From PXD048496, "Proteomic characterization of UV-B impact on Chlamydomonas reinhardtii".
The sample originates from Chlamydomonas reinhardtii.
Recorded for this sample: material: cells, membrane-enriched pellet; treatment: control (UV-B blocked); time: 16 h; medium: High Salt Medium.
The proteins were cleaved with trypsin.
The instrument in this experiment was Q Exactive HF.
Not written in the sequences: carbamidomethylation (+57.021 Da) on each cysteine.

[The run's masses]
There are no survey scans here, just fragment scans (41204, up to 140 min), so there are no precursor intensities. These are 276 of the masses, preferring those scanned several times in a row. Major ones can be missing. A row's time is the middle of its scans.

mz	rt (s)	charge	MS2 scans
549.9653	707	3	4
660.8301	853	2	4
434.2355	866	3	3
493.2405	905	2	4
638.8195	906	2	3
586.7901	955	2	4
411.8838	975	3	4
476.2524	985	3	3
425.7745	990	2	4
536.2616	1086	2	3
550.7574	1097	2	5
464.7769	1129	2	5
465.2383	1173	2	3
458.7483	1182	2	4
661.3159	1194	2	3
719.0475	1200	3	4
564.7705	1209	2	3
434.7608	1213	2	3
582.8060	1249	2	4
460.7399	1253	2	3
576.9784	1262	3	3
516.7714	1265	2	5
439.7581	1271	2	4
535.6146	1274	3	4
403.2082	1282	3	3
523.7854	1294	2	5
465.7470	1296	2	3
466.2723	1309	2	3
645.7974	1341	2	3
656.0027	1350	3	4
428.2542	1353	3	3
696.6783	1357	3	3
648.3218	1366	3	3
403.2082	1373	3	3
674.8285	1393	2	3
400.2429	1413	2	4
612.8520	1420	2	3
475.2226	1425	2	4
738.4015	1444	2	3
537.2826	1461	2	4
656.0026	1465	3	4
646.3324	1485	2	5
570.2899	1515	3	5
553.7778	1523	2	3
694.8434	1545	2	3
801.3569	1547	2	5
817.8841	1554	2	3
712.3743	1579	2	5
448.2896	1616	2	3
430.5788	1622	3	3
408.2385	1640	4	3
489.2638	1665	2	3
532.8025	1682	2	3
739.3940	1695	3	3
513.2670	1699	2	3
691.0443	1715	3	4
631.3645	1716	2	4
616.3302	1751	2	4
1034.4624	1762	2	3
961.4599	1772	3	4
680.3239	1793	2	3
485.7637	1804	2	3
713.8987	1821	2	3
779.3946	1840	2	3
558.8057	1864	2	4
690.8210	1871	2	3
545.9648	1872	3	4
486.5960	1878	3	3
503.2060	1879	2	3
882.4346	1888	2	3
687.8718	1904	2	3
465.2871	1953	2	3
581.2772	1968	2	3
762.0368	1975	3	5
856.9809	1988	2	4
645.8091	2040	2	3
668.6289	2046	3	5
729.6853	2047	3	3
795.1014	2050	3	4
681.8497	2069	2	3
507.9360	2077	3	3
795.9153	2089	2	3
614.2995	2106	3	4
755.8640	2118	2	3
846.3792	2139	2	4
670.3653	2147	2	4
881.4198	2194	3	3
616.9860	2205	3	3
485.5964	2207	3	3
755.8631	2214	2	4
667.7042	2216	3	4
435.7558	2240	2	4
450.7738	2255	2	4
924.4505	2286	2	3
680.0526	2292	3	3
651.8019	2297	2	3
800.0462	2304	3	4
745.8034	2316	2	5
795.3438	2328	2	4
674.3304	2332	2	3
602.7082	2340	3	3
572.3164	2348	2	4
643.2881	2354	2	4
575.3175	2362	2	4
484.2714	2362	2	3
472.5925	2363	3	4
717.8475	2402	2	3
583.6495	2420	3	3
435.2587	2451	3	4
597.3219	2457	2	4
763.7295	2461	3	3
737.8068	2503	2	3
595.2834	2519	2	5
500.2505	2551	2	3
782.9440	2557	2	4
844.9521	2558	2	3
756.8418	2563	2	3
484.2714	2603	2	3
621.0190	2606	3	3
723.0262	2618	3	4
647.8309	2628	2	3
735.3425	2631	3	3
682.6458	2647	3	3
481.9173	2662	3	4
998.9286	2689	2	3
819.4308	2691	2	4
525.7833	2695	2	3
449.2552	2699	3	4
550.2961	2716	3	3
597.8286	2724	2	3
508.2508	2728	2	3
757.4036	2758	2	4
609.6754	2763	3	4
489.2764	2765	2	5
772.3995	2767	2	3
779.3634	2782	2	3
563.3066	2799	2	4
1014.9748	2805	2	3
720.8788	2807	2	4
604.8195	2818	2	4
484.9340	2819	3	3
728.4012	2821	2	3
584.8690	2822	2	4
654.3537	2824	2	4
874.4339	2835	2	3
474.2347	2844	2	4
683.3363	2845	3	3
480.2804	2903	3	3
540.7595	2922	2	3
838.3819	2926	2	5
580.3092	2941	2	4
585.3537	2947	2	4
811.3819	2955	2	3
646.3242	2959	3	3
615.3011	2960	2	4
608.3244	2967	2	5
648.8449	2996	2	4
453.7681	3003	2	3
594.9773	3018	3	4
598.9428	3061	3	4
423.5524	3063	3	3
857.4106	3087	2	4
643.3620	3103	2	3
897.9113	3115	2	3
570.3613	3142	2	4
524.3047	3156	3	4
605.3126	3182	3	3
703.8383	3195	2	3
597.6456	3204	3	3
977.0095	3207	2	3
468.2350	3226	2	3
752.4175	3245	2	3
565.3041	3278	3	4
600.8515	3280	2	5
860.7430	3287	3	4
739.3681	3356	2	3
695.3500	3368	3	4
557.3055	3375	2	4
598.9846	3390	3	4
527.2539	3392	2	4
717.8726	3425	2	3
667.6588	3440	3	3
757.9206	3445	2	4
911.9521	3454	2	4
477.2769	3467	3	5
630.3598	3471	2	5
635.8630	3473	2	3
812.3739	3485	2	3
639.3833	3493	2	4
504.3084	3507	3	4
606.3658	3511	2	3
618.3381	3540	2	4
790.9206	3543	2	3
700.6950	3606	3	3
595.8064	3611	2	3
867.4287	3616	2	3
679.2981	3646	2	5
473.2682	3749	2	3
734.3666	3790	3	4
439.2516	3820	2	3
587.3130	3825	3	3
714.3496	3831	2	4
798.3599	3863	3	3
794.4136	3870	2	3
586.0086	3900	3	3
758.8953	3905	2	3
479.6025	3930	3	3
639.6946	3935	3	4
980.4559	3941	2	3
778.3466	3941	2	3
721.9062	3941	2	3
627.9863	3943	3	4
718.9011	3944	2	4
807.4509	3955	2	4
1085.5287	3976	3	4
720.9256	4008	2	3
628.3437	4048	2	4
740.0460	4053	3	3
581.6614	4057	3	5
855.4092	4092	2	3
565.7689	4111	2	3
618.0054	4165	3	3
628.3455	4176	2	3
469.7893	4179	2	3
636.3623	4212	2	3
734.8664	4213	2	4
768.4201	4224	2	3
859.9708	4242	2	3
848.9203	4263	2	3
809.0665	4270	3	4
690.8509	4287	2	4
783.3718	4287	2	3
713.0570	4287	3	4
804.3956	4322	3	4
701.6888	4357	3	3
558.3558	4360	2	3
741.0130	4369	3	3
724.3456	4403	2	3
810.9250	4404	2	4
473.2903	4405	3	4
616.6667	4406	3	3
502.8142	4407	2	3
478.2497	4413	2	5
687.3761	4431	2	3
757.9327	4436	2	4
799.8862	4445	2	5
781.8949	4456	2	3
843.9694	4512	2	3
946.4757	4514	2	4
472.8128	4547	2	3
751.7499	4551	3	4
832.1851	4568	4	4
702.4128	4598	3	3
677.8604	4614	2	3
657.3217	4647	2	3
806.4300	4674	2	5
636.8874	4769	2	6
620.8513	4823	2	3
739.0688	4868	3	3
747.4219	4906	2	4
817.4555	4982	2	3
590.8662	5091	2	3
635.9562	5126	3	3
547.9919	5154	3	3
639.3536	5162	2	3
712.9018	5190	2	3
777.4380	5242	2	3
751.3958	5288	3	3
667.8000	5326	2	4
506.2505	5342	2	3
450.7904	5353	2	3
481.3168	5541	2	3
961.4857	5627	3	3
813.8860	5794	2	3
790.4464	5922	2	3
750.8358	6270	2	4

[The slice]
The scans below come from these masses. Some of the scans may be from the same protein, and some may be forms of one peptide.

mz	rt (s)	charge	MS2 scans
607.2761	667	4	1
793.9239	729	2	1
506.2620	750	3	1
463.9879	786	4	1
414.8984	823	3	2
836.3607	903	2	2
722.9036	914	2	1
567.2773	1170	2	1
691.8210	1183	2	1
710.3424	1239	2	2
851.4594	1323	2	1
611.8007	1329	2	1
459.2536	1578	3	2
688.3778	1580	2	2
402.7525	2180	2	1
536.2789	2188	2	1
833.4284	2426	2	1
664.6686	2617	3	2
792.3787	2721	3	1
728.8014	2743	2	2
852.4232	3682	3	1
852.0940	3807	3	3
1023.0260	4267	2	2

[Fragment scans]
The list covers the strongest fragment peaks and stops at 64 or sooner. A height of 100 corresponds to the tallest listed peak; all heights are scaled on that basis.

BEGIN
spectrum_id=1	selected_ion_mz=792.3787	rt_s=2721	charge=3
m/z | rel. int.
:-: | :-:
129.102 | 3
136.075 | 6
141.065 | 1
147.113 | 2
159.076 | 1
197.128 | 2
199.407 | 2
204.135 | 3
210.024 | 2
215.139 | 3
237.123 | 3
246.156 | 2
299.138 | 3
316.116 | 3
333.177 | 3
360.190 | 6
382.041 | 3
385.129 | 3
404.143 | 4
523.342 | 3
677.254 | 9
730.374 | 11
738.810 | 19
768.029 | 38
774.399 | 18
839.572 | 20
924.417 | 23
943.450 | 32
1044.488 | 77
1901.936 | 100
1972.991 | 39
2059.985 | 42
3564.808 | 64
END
Top hit: ADESAGGAAADKEAEELAKEVEGK
Est. probability: 0.90
Close rivals: none
From: RanBD1 domain-containing protein (CHLRE_09g394450v5, A0A2K3DD98)
Assigned peaks: 147.11 -> y1, 204.14 -> y2, 333.18 -> y3, 730.37 -> y13++, 1901.94 -> y19, 1972.99 -> y20, 2059.99 -> y21, 316.12 -> b3, 129.10 -> y1-H2O, 385.13 -> b4-H2O, 159.08 -> a2

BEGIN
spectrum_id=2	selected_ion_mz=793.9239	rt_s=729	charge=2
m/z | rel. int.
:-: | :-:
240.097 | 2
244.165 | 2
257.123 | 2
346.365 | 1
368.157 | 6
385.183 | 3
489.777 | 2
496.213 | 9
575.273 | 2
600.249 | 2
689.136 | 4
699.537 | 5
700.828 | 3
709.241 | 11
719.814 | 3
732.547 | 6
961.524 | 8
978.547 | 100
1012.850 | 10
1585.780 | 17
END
Top hit: [Gln->pyro-Glu]-QQQQLPQQRPQPK
Est. probability: 0.90
Close rivals: none
From: Uncharacterized protein (CHLRE_07g323450v5, A0A2K3DJ67)
Assigned peaks: 244.17 -> y2, 978.55 -> y8, 489.78 -> y8++, 240.10 -> b2, 368.16 -> b3, 496.21 -> b4, 961.52 -> y8-NH3, 257.12 -> int(QQ), 385.18 -> int(QQQ)

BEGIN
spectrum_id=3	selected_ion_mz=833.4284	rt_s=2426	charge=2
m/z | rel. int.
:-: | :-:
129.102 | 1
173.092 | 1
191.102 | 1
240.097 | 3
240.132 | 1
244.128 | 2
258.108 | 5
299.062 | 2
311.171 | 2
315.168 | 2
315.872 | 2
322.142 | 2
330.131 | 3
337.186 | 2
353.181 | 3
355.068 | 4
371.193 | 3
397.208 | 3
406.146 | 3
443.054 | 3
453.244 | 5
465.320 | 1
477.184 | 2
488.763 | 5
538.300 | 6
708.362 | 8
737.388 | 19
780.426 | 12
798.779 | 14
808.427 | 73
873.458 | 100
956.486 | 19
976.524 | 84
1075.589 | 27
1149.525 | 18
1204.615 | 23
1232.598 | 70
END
Top hit: [Formyl]-IERPAAAAPAVEEAATA
Est. probability: 0.35
Close rivals: none
From: Small ribosomal subunit protein eS1 (CHLREDRAFT_168484, A8HS48), if the peptide is right
Assigned peaks: 191.10 -> y2, 737.39 -> b7, 808.43 -> b8, 453.24 -> b9++, 976.52 -> b10, 488.76 -> b10++, 1075.59 -> b11, 538.30 -> b11++, 1204.62 -> b12, 173.09 -> y2-H2O, 244.13 -> y3-H2O, 315.17 -> y4-H2O, 240.13 -> int(PAA), 311.17 -> int(PAAA), 330.13 -> int(EEA), 397.21 -> int(PAVE)

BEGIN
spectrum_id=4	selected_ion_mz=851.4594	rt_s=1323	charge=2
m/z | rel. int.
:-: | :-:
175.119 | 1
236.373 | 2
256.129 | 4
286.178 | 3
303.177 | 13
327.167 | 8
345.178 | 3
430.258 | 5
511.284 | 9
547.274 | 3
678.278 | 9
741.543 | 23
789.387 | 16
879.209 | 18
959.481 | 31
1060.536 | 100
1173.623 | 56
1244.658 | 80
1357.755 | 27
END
Top hit: TATALALTAVKNEDQR
Est. probability: 0.99
Close rivals: none
From: 60S ribosomal protein L7a (CHLRE_12g529651v5, A0A2K3D4Q4)
Assigned peaks: 175.12 -> y1, 303.18 -> y2, 789.39 -> y6, 959.48 -> y8, 1060.54 -> y9, 1173.62 -> y10, 1244.66 -> y11, 1357.76 -> y12, 345.18 -> b4, 256.13 -> b3-H2O, 327.17 -> b4-H2O, 511.28 -> b6-H2O, 286.18 -> int(TAL)

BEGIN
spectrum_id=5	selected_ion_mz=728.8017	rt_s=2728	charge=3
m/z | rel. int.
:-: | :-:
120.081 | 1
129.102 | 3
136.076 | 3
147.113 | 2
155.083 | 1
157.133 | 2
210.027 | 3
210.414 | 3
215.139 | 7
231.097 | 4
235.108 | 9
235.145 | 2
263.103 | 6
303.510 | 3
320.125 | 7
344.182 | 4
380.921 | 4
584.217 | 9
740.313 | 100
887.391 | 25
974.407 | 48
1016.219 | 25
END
Top hit: no peptide assigned

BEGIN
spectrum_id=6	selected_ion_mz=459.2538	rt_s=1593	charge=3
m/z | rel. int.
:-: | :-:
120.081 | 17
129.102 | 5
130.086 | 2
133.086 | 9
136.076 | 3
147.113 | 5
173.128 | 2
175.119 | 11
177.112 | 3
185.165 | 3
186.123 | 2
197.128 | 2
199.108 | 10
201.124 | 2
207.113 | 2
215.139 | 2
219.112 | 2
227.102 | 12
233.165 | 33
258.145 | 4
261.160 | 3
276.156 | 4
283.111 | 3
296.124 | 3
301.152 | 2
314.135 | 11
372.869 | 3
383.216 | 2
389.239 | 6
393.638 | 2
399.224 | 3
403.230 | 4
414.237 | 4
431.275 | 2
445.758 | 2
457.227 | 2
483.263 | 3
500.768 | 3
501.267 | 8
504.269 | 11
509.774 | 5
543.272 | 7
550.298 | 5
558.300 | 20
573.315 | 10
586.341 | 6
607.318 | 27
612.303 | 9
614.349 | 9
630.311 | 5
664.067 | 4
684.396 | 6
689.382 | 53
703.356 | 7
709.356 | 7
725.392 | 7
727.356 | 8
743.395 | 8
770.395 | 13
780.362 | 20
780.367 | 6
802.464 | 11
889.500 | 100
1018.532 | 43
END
Top hit: FIPESIGKDIEK
Est. probability: 0.99
Close rivals: none
From: Small ribosomal subunit protein eS1 (CHLREDRAFT_168484, A8HS48)
Assigned peaks: 147.11 -> y1, 276.16 -> y2, 389.24 -> y3, 504.27 -> y4, 689.38 -> y6, 802.46 -> y7, 889.50 -> y8, 1018.53 -> y9, 509.77 -> y9++, 558.30 -> y10++, 261.16 -> b2, 129.10 -> y1-H2O, 130.09 -> y1-NH3, 258.15 -> y2-H2O, 614.35 -> y5-H2O, 500.77 -> y9-H2O++, 233.17 -> a2, 173.13 -> int(SI-CO), 186.12 -> int(GK), 199.11 -> int(PE-CO), 201.12 -> int(SI), 227.10 -> int(PE), 296.12 -> int(PES-H2O), 301.15 -> int(GKD), 314.14 -> int(PES), 414.24 -> int(IGKD), 120.08 -> immonium F

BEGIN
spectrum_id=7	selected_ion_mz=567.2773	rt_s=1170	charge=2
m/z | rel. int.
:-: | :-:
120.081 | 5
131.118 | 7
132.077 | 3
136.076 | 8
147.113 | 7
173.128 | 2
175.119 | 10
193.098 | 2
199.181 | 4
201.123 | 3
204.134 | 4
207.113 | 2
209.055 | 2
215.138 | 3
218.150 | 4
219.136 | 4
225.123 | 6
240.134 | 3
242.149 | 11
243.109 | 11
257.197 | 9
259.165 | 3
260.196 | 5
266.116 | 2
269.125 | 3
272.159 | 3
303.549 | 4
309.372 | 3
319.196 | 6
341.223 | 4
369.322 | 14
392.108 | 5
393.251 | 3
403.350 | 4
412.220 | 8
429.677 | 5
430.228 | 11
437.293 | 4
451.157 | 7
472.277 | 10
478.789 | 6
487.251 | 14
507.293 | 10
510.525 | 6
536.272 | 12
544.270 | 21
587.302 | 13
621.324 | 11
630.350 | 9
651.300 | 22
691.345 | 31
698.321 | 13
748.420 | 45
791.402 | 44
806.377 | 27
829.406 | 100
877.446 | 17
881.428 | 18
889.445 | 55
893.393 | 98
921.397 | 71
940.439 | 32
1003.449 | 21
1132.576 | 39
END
Top hit: VLDDFGGPEGK
Est. probability: 0.99
Close rivals: none
From: SM/Sec1-family protein (CHLRE_11g467699v5, A0A2K3D7R4)
Assigned peaks: 147.11 -> y1, 204.13 -> y2, 430.23 -> y4, 487.25 -> y5, 544.27 -> y6, 691.35 -> y7, 806.38 -> y8, 921.40 -> y9, 412.22 -> y4-H2O, 120.08 -> immonium F

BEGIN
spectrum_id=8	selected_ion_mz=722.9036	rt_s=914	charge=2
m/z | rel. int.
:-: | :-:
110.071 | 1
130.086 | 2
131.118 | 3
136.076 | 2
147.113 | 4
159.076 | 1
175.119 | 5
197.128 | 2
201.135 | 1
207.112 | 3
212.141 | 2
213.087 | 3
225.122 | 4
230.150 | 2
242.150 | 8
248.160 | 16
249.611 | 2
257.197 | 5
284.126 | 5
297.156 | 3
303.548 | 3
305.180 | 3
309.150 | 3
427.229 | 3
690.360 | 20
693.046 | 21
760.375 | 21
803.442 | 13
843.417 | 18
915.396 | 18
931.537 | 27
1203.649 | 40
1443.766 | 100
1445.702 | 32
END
Top hit: LQGSQKIEEAITK
Est. probability: 0.99
Close rivals: none
From: NADH:ubiquinone oxidoreductase 24 kD subunit (CHLRE_10g450400v5, Q6V9B3)
Assigned peaks: 147.11 -> y1, 248.16 -> y2, 690.36 -> y6, 803.44 -> y7, 931.54 -> y8, 1203.65 -> y11, 242.15 -> b2, 130.09 -> y1-NH3, 230.15 -> y2-H2O, 225.12 -> b2-NH3

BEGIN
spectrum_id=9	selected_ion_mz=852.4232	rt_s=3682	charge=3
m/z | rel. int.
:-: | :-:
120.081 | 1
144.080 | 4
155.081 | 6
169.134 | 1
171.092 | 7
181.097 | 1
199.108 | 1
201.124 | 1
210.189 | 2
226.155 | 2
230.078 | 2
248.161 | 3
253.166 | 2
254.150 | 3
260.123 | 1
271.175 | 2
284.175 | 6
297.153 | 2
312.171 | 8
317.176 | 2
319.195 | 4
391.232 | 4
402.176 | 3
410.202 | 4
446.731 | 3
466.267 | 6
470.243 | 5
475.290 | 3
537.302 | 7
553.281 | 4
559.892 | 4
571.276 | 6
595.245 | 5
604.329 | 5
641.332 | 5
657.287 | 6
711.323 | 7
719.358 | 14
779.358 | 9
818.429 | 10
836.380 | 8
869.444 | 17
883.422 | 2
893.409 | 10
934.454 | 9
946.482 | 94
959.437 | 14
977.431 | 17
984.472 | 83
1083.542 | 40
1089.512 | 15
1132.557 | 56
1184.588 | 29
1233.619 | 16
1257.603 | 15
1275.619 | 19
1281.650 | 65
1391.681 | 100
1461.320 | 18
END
Top hit: GPVQNLDDHLANPTVN[Deamidated]NAFAFATK
Est. probability: 0.95
Close rivals: none
From: Chlorophyll a-b binding protein of LHCII type I, chloroplastic (cabII-1, P14273)
Assigned peaks: 248.16 -> y2, 319.20 -> y3, 466.27 -> y4, 537.30 -> y5, 869.44 -> y8, 984.47 -> y9, 1083.54 -> y10, 1184.59 -> y11, 1281.65 -> y12, 641.33 -> y12++, 155.08 -> b2, 254.15 -> b3, 1089.51 -> b10, 959.44 -> b9-NH3, 1257.60 -> b12-NH3, 226.16 -> a3, 120.08 -> immonium F

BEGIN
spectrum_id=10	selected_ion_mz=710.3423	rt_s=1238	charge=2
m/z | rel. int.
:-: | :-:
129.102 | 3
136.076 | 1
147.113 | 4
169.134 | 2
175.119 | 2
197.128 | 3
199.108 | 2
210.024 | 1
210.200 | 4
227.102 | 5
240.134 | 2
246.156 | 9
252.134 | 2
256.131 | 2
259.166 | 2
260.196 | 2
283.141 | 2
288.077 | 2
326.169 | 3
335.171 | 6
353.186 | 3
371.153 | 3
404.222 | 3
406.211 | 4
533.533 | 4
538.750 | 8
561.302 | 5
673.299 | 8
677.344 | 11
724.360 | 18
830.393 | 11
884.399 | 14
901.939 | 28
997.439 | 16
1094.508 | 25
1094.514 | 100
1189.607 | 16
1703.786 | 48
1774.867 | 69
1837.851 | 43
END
Top hit: VPEPGTDYSLDAR
Est. probability: 0.99
Close rivals: none
From: Uncharacterized protein (CHLRE_11g477850v5, A0A2K3D8G2)
Assigned peaks: 175.12 -> y1, 246.16 -> y2, 561.30 -> y5, 724.36 -> y6, 1094.51 -> y10, 197.13 -> b2, 326.17 -> b3, 538.75 -> y10-H2O++, 169.13 -> a2, 256.13 -> int(PGT), 371.15 -> int(PGTD), 136.08 -> immonium Y

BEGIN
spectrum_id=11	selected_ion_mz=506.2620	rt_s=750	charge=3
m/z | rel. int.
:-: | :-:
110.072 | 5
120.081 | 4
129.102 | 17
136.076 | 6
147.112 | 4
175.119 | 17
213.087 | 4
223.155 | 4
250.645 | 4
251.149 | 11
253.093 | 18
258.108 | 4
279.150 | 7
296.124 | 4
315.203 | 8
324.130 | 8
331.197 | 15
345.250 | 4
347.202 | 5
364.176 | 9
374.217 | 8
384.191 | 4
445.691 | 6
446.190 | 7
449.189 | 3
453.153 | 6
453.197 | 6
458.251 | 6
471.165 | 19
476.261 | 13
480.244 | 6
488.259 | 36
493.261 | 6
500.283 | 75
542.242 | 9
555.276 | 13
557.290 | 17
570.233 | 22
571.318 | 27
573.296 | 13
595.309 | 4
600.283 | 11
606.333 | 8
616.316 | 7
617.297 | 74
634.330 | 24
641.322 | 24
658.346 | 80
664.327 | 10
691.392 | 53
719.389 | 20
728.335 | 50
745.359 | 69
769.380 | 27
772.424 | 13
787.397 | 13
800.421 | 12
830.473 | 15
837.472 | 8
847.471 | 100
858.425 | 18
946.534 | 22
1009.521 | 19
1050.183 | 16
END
Top hit: NKSLESLQENAQR
Est. probability: 0.90
Close rivals: none
From: 60S ribosomal protein L13 (CHLRE_14g630100v5, A8IUV7)
Assigned peaks: 175.12 -> y1, 374.22 -> y3, 488.26 -> y4, 617.30 -> y5, 745.36 -> y6, 772.42 -> b7, 600.28 -> y5-NH3, 728.34 -> y6-NH3, 364.18 -> y6-H2O++, 555.28 -> b5-NH3, 641.32 -> b6-H2O

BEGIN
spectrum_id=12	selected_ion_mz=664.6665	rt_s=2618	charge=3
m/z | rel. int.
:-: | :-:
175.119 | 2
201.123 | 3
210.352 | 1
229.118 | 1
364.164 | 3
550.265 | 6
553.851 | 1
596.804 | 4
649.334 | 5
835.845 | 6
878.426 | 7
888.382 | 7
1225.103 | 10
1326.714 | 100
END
Top hit: DLANGCKEILGTAVSVGCK
Est. probability: 0.90
Close rivals: none
From: Large ribosomal subunit protein uL11 (RPL12, P50884)
Assigned peaks: 364.16 -> y3, 550.27 -> y5, 649.33 -> y6, 229.12 -> b2, 888.38 -> b8, 201.12 -> a2

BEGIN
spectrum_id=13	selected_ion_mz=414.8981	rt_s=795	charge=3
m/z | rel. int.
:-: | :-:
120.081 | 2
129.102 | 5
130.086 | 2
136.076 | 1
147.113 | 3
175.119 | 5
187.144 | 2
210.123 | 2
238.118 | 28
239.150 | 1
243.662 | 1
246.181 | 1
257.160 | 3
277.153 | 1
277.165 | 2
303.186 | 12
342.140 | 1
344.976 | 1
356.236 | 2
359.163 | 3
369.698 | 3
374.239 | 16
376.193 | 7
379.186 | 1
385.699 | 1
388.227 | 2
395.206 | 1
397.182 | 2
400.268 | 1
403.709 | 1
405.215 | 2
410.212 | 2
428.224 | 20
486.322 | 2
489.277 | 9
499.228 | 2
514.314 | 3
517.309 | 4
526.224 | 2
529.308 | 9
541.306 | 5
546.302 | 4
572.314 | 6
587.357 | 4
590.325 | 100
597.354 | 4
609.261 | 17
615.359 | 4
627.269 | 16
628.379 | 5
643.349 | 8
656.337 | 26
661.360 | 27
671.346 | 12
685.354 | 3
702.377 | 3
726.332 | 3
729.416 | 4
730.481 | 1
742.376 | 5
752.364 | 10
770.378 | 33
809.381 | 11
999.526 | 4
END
Top hit: VRGDLDNVAGVK
Est. probability: 0.99
Close rivals: none
From: Uncharacterized protein (CHLRE_09g405050v5, A0A2K3DCJ3)
Assigned peaks: 147.11 -> y1, 246.18 -> y2, 374.24 -> y4, 587.36 -> y6, 702.38 -> y7, 572.31 -> y11++, 428.22 -> b4, 541.31 -> b5, 656.34 -> b6, 770.38 -> b7, 129.10 -> y1-H2O, 130.09 -> y1-NH3, 685.35 -> y7-NH3, 239.15 -> b2-NH3, 120.08 -> b2-NH3++, 410.21 -> b4-H2O, 752.36 -> b7-H2O

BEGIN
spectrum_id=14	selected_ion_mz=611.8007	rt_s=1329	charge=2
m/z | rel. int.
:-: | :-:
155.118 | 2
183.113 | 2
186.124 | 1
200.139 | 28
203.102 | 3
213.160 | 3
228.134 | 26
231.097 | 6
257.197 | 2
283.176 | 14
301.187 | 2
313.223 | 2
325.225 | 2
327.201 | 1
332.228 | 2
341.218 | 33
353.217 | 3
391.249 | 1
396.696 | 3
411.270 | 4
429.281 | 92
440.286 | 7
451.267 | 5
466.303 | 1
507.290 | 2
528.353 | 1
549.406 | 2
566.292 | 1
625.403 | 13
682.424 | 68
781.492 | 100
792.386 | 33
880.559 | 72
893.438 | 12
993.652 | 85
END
Top hit: TEVTPEDIYR
Est. probability: 0.90
Close rivals: none
From: Magnesium-chelatase subunit ChlI, chloroplastic (CHLI, Q94FT3)
Assigned peaks: 451.27 -> y3, 566.29 -> y4, 792.39 -> y6, 396.70 -> y6++, 893.44 -> y7, 231.10 -> b2, 203.10 -> a2
Probably co-isolated: NILVVGPVPGKK [z=2] - 228.13 -> b2, 332.23 -> y3, 341.22 -> b3, 429.28 -> y4, 440.29 -> b4, 528.35 -> y5, 625.40 -> y6, 682.42 -> y7, 781.49 -> y8, 880.56 -> y9

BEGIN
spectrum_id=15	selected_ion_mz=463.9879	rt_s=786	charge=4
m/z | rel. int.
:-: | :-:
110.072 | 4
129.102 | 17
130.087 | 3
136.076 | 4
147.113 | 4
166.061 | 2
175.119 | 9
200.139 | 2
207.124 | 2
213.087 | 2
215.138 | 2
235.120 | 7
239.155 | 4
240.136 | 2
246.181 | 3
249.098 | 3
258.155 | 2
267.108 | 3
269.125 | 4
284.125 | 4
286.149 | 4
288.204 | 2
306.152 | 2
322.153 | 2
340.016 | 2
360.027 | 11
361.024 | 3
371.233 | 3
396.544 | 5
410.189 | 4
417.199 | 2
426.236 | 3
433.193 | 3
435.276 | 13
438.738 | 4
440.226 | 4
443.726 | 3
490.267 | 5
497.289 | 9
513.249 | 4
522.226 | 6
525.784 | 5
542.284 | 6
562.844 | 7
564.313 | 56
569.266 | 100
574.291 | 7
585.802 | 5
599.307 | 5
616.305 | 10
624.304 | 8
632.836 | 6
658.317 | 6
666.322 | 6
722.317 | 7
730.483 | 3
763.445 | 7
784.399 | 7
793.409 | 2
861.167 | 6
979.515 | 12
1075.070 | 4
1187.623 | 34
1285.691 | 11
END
Top hit: ERPADPHASEAKEFLR
Est. probability: 0.99
Close rivals: none
From: Uncharacterized protein (CHLRE_11g477850v5, A0A2K3D8G2)
Assigned peaks: 175.12 -> y1, 288.20 -> y2, 435.28 -> y3, 564.31 -> y4, 763.45 -> y6, 979.52 -> y8, 490.27 -> y8++, 525.78 -> y9++, 1187.62 -> y10, 396.54 -> y10+++, 784.40 -> y14++, 286.15 -> b2, 569.27 -> b5, 666.32 -> b6, 585.80 -> y10-NH3++, 269.13 -> b2-NH3, 258.16 -> a2, 200.14 -> int(AK), 207.12 -> int(PH-CO), 213.09 -> int(DP), 235.12 -> int(PH), 284.13 -> int(PAD), 440.23 -> int(RPAD), 110.07 -> immonium H

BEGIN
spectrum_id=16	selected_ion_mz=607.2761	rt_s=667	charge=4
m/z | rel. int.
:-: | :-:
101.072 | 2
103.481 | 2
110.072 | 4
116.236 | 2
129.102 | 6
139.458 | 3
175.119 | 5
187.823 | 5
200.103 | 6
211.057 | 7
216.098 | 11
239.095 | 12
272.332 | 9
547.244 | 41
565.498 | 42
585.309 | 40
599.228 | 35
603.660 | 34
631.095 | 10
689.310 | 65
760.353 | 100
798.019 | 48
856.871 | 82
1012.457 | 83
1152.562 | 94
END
Top hit: TNQELQAQEDKEHDAAAENER
Est. probability: 0.90
Close rivals: none
From: Kinesin-like protein FLA10 (FLA10, P46869)
Assigned peaks: 175.12 -> y1, 547.24 -> y4, 689.31 -> y6, 760.35 -> y7, 1012.46 -> y9, 856.87 -> y15++, 216.10 -> b2, 200.10 -> int(QA), 101.07 -> immonium Q, 110.07 -> immonium H

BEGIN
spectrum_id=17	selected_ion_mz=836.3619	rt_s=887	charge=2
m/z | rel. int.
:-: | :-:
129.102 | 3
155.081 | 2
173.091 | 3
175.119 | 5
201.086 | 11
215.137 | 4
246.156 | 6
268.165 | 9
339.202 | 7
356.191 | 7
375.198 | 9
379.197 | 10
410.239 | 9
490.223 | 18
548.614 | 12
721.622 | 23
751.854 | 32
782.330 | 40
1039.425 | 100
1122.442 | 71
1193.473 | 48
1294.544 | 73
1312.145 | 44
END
Top hit: EAITAM[Oxidation]QEYEDEAR
Est. probability: 0.99
Close rivals: none
From: Uncharacterized protein (CHLRE_11g477850v5, A0A2K3D8G2)
Assigned peaks: 175.12 -> y1, 246.16 -> y2, 375.20 -> y3, 490.22 -> y4, 782.33 -> y6, 1039.43 -> y8, 201.09 -> b2, 1294.54 -> y11-CH4SO, 173.09 -> a2

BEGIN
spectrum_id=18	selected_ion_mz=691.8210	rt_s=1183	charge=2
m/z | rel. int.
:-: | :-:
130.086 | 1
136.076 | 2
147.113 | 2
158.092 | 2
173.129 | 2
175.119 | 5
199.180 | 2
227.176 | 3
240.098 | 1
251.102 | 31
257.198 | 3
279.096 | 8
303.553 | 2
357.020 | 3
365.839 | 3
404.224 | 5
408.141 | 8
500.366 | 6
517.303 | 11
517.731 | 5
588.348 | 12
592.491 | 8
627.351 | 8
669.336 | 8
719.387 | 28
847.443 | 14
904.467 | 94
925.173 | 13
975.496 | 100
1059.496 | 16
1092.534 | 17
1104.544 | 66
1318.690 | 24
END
Top hit: DYEAGQMALTQR
Est. probability: 0.99
Close rivals: none
From: Magnesium-chelatase subunit ChlI, chloroplastic (CHLI, Q94FT3)
Assigned peaks: 175.12 -> y1, 404.22 -> y3, 517.30 -> y4, 588.35 -> y5, 719.39 -> y6, 847.44 -> y7, 904.47 -> y8, 975.50 -> y9, 1104.54 -> y10, 279.10 -> b2, 408.14 -> b3, 158.09 -> y1-NH3, 251.10 -> a2, 136.08 -> immonium Y

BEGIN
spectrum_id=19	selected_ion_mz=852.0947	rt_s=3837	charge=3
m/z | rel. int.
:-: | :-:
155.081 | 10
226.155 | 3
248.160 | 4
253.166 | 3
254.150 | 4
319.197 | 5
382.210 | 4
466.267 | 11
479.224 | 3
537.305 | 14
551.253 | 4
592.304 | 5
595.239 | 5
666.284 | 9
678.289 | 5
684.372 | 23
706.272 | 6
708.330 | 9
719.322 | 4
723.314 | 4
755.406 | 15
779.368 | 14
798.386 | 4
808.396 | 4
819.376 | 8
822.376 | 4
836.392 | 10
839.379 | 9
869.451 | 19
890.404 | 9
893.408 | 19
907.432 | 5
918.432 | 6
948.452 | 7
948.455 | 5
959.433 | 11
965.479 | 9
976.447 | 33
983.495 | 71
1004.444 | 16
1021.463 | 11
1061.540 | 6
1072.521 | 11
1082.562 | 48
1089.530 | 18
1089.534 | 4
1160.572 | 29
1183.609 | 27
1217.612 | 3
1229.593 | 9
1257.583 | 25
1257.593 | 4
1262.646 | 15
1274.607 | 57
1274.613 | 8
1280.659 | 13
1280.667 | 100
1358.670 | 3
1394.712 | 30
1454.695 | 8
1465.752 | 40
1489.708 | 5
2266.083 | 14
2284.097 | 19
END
Against scan 9, this peptide measures about 0.99 Da lighter. The peaks in common include scan 9's b2, b3, b10, y2, y3, y4, y5 and y8. Shifted by that mass: scan 9's y9 to 983.50, y10 to 1082.56, y11 to 1183.61, y12 to 1280.67.
Top hit: GPVQNLDDHLANPTVNNAFAFATK
Est. probability: 0.99
Close rivals: none
From: Chlorophyll a-b binding protein of LHCII type I, chloroplastic (cabII-1, P14273)
Assigned peaks: 248.16 -> y2, 319.20 -> y3, 466.27 -> y4, 537.31 -> y5, 684.37 -> y6, 755.41 -> y7, 869.45 -> y8, 983.50 -> y9, 1082.56 -> y10, 1183.61 -> y11, 592.30 -> y11++, 1280.67 -> y12, 1394.71 -> y13, 1465.75 -> y14, 155.08 -> b2, 254.15 -> b3, 382.21 -> b4, 976.45 -> b9, 1089.53 -> b10, 1160.57 -> b11, 1274.61 -> b12, 965.48 -> y9-H2O, 1262.65 -> y12-H2O, 2284.10 -> y21-NH3, 479.22 -> b5-NH3, 959.43 -> b9-NH3, 1257.58 -> b12-NH3, 1454.70 -> b14-H2O, 226.16 -> a3, 948.46 -> a9, 1061.54 -> a10

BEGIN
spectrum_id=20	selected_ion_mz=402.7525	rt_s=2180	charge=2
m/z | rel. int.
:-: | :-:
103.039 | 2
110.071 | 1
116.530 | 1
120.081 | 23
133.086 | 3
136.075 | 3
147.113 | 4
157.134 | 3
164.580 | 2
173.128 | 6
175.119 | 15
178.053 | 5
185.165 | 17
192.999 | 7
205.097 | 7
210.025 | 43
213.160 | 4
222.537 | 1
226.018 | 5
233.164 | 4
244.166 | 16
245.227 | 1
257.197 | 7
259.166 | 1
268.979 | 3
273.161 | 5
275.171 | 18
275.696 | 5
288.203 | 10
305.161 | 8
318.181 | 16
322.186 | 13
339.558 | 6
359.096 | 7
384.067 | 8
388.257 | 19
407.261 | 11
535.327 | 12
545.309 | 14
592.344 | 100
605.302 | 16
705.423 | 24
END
Top hit: VLGFLAGK
Est. probability: 0.99
Close rivals: none
From: Nucleoside phosphorylase domain-containing protein (CHLRE_03g162550v5, A0A2K3DWH6)
Assigned peaks: 147.11 -> y1, 275.17 -> y3, 388.26 -> y4, 535.33 -> y5, 592.34 -> y6, 705.42 -> y7, 213.16 -> b2, 185.17 -> a2, 205.10 -> int(GF), 318.18 -> int(LGF), 120.08 -> immonium F

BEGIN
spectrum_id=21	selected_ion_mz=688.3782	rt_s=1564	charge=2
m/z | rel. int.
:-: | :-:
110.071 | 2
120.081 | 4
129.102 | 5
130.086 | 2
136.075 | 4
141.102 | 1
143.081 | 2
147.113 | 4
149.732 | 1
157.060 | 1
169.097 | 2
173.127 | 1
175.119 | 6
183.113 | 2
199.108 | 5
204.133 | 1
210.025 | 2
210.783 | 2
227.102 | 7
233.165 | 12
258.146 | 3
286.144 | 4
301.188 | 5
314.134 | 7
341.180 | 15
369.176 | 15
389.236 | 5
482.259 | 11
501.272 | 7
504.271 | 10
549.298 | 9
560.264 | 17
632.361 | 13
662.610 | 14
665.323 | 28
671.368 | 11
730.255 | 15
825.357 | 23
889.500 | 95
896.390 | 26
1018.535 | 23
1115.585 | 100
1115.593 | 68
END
The same neutral mass as scan 6, at another charge and at about the same time. Shared peaks include scan 6's y1, y3, y4, y8 and y9.
Top hit: FIPESIGKDIEK
Est. probability: 0.99
Close rivals: none
From: Small ribosomal subunit protein eS1 (CHLREDRAFT_168484, A8HS48)
Assigned peaks: 147.11 -> y1, 389.24 -> y3, 504.27 -> y4, 632.36 -> y5, 889.50 -> y8, 1018.54 -> y9, 1115.59 -> y10, 129.10 -> y1-H2O, 130.09 -> y1-NH3, 258.15 -> y2-H2O, 671.37 -> y6-H2O, 549.30 -> y10-H2O++, 233.17 -> a2, 199.11 -> int(PE-CO), 227.10 -> int(PE), 314.13 -> int(PES), 120.08 -> immonium F

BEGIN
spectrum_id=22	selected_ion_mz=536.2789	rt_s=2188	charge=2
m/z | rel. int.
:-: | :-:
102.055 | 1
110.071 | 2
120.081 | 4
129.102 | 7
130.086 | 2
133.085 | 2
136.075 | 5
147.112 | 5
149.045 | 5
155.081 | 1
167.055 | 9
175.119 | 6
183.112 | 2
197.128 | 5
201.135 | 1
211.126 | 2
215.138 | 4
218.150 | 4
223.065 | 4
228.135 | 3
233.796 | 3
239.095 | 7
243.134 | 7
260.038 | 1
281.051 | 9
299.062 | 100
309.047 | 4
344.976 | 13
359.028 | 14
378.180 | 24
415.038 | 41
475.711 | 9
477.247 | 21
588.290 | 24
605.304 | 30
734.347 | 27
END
Top hit: [Gln->pyro-Glu]-QILEQVCAK
Est. probability: 0.99
Close rivals: none
From: glutamate synthase (ferredoxin) (CHLRE_12g514050v5, A0A2K3D3L7)
Assigned peaks: 147.11 -> y1, 218.15 -> y2, 378.18 -> y3, 477.25 -> y4, 605.30 -> y5, 734.35 -> y6, 129.10 -> y1-H2O, 130.09 -> y1-NH3, 197.13 -> a2, 102.06 -> immonium E

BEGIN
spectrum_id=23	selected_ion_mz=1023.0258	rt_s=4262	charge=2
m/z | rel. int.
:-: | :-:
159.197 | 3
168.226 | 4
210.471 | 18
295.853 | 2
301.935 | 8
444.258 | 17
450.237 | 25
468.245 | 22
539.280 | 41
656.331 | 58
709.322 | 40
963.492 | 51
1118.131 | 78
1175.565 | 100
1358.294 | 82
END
Top hit: [Gln->pyro-Glu]-QALTAAFLAPDAHVPDTPAR
Est. probability: 0.90
Close rivals: none
From: EF-hand domain-containing protein (CHLRE_08g375200v5, A0A2K3DHN4)
Assigned peaks: 444.26 -> y4, 656.33 -> y6, 963.49 -> y9, 1175.57 -> y11, 468.25 -> b5, 539.28 -> b6, 450.24 -> b5-H2O

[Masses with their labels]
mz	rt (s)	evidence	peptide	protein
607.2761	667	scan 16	TNQELQAQEDKEHDAAAENER	FLA10
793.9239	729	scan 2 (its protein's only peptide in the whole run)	[Gln->pyro-Glu]-QQQQLPQQRPQPK	Uncharacterized protein (A0A2K3DJ67) (rests on one peptide)
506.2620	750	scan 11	NKSLESLQENAQR	60S ribosomal protein L13 (A8IUV7)
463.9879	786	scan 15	ERPADPHASEAKEFLR	Uncharacterized protein (A0A2K3D8G2)
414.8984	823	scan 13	VRGDLDNVAGVK	Uncharacterized protein (A0A2K3DCJ3)
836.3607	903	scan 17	EAITAM[Oxidation]QEYEDEAR	Uncharacterized protein (A0A2K3D8G2)
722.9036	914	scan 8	LQGSQKIEEAITK	NADH:ubiquinone oxidoreductase 24 kD subunit (Q6V9B3)
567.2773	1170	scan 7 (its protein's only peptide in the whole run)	VLDDFGGPEGK	SM/Sec1-family protein (A0A2K3D7R4) (rests on one peptide)
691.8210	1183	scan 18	DYEAGQMALTQR	CHLI
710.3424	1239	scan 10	VPEPGTDYSLDAR	Uncharacterized protein (A0A2K3D8G2)
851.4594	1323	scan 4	TATALALTAVKNEDQR	60S ribosomal protein L7a (A0A2K3D4Q4)
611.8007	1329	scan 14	TEVTPEDIYR	CHLI
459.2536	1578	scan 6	FIPESIGKDIEK	CHLREDRAFT_168484
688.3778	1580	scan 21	FIPESIGKDIEK	CHLREDRAFT_168484
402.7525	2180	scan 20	VLGFLAGK	Nucleoside phosphorylase domain-containing protein (A0A2K3DWH6)
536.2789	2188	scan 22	[Gln->pyro-Glu]-QILEQVCAK	glutamate synthase (ferredoxin) (A0A2K3D3L7)
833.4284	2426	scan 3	[Formyl]-IERPAAAAPAVEEAATA (only a guess)	CHLREDRAFT_168484, if the peptide is right
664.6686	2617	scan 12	DLANGCKEILGTAVSVGCK	RPL12
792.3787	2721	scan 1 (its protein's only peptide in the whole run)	ADESAGGAAADKEAEELAKEVEGK	RanBD1 domain-containing protein (A0A2K3DD98) (rests on one peptide)
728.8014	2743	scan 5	unassigned	-
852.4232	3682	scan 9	GPVQNLDDHLANPTVN[Deamidated]NAFAFATK	cabII-1
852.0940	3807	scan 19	GPVQNLDDHLANPTVNNAFAFATK	cabII-1
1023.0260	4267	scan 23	[Gln->pyro-Glu]-QALTAAFLAPDAHVPDTPAR	EF-hand domain-containing protein (A0A2K3DHN4)

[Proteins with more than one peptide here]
- Scans 10, 15 and 17: 3 peptides of Uncharacterized protein (CHLRE_11g477850v5, A0A2K3D8G2). These scans cover residues 440-455, 921-933 and 1008-1021 of its 1060 residues.
- Scans 14 and 18: 2 peptides of Magnesium-chelatase subunit ChlI, chloroplastic (CHLI, Q94FT3). These scans cover residues 309-320 and 373-382 of its 417 residues.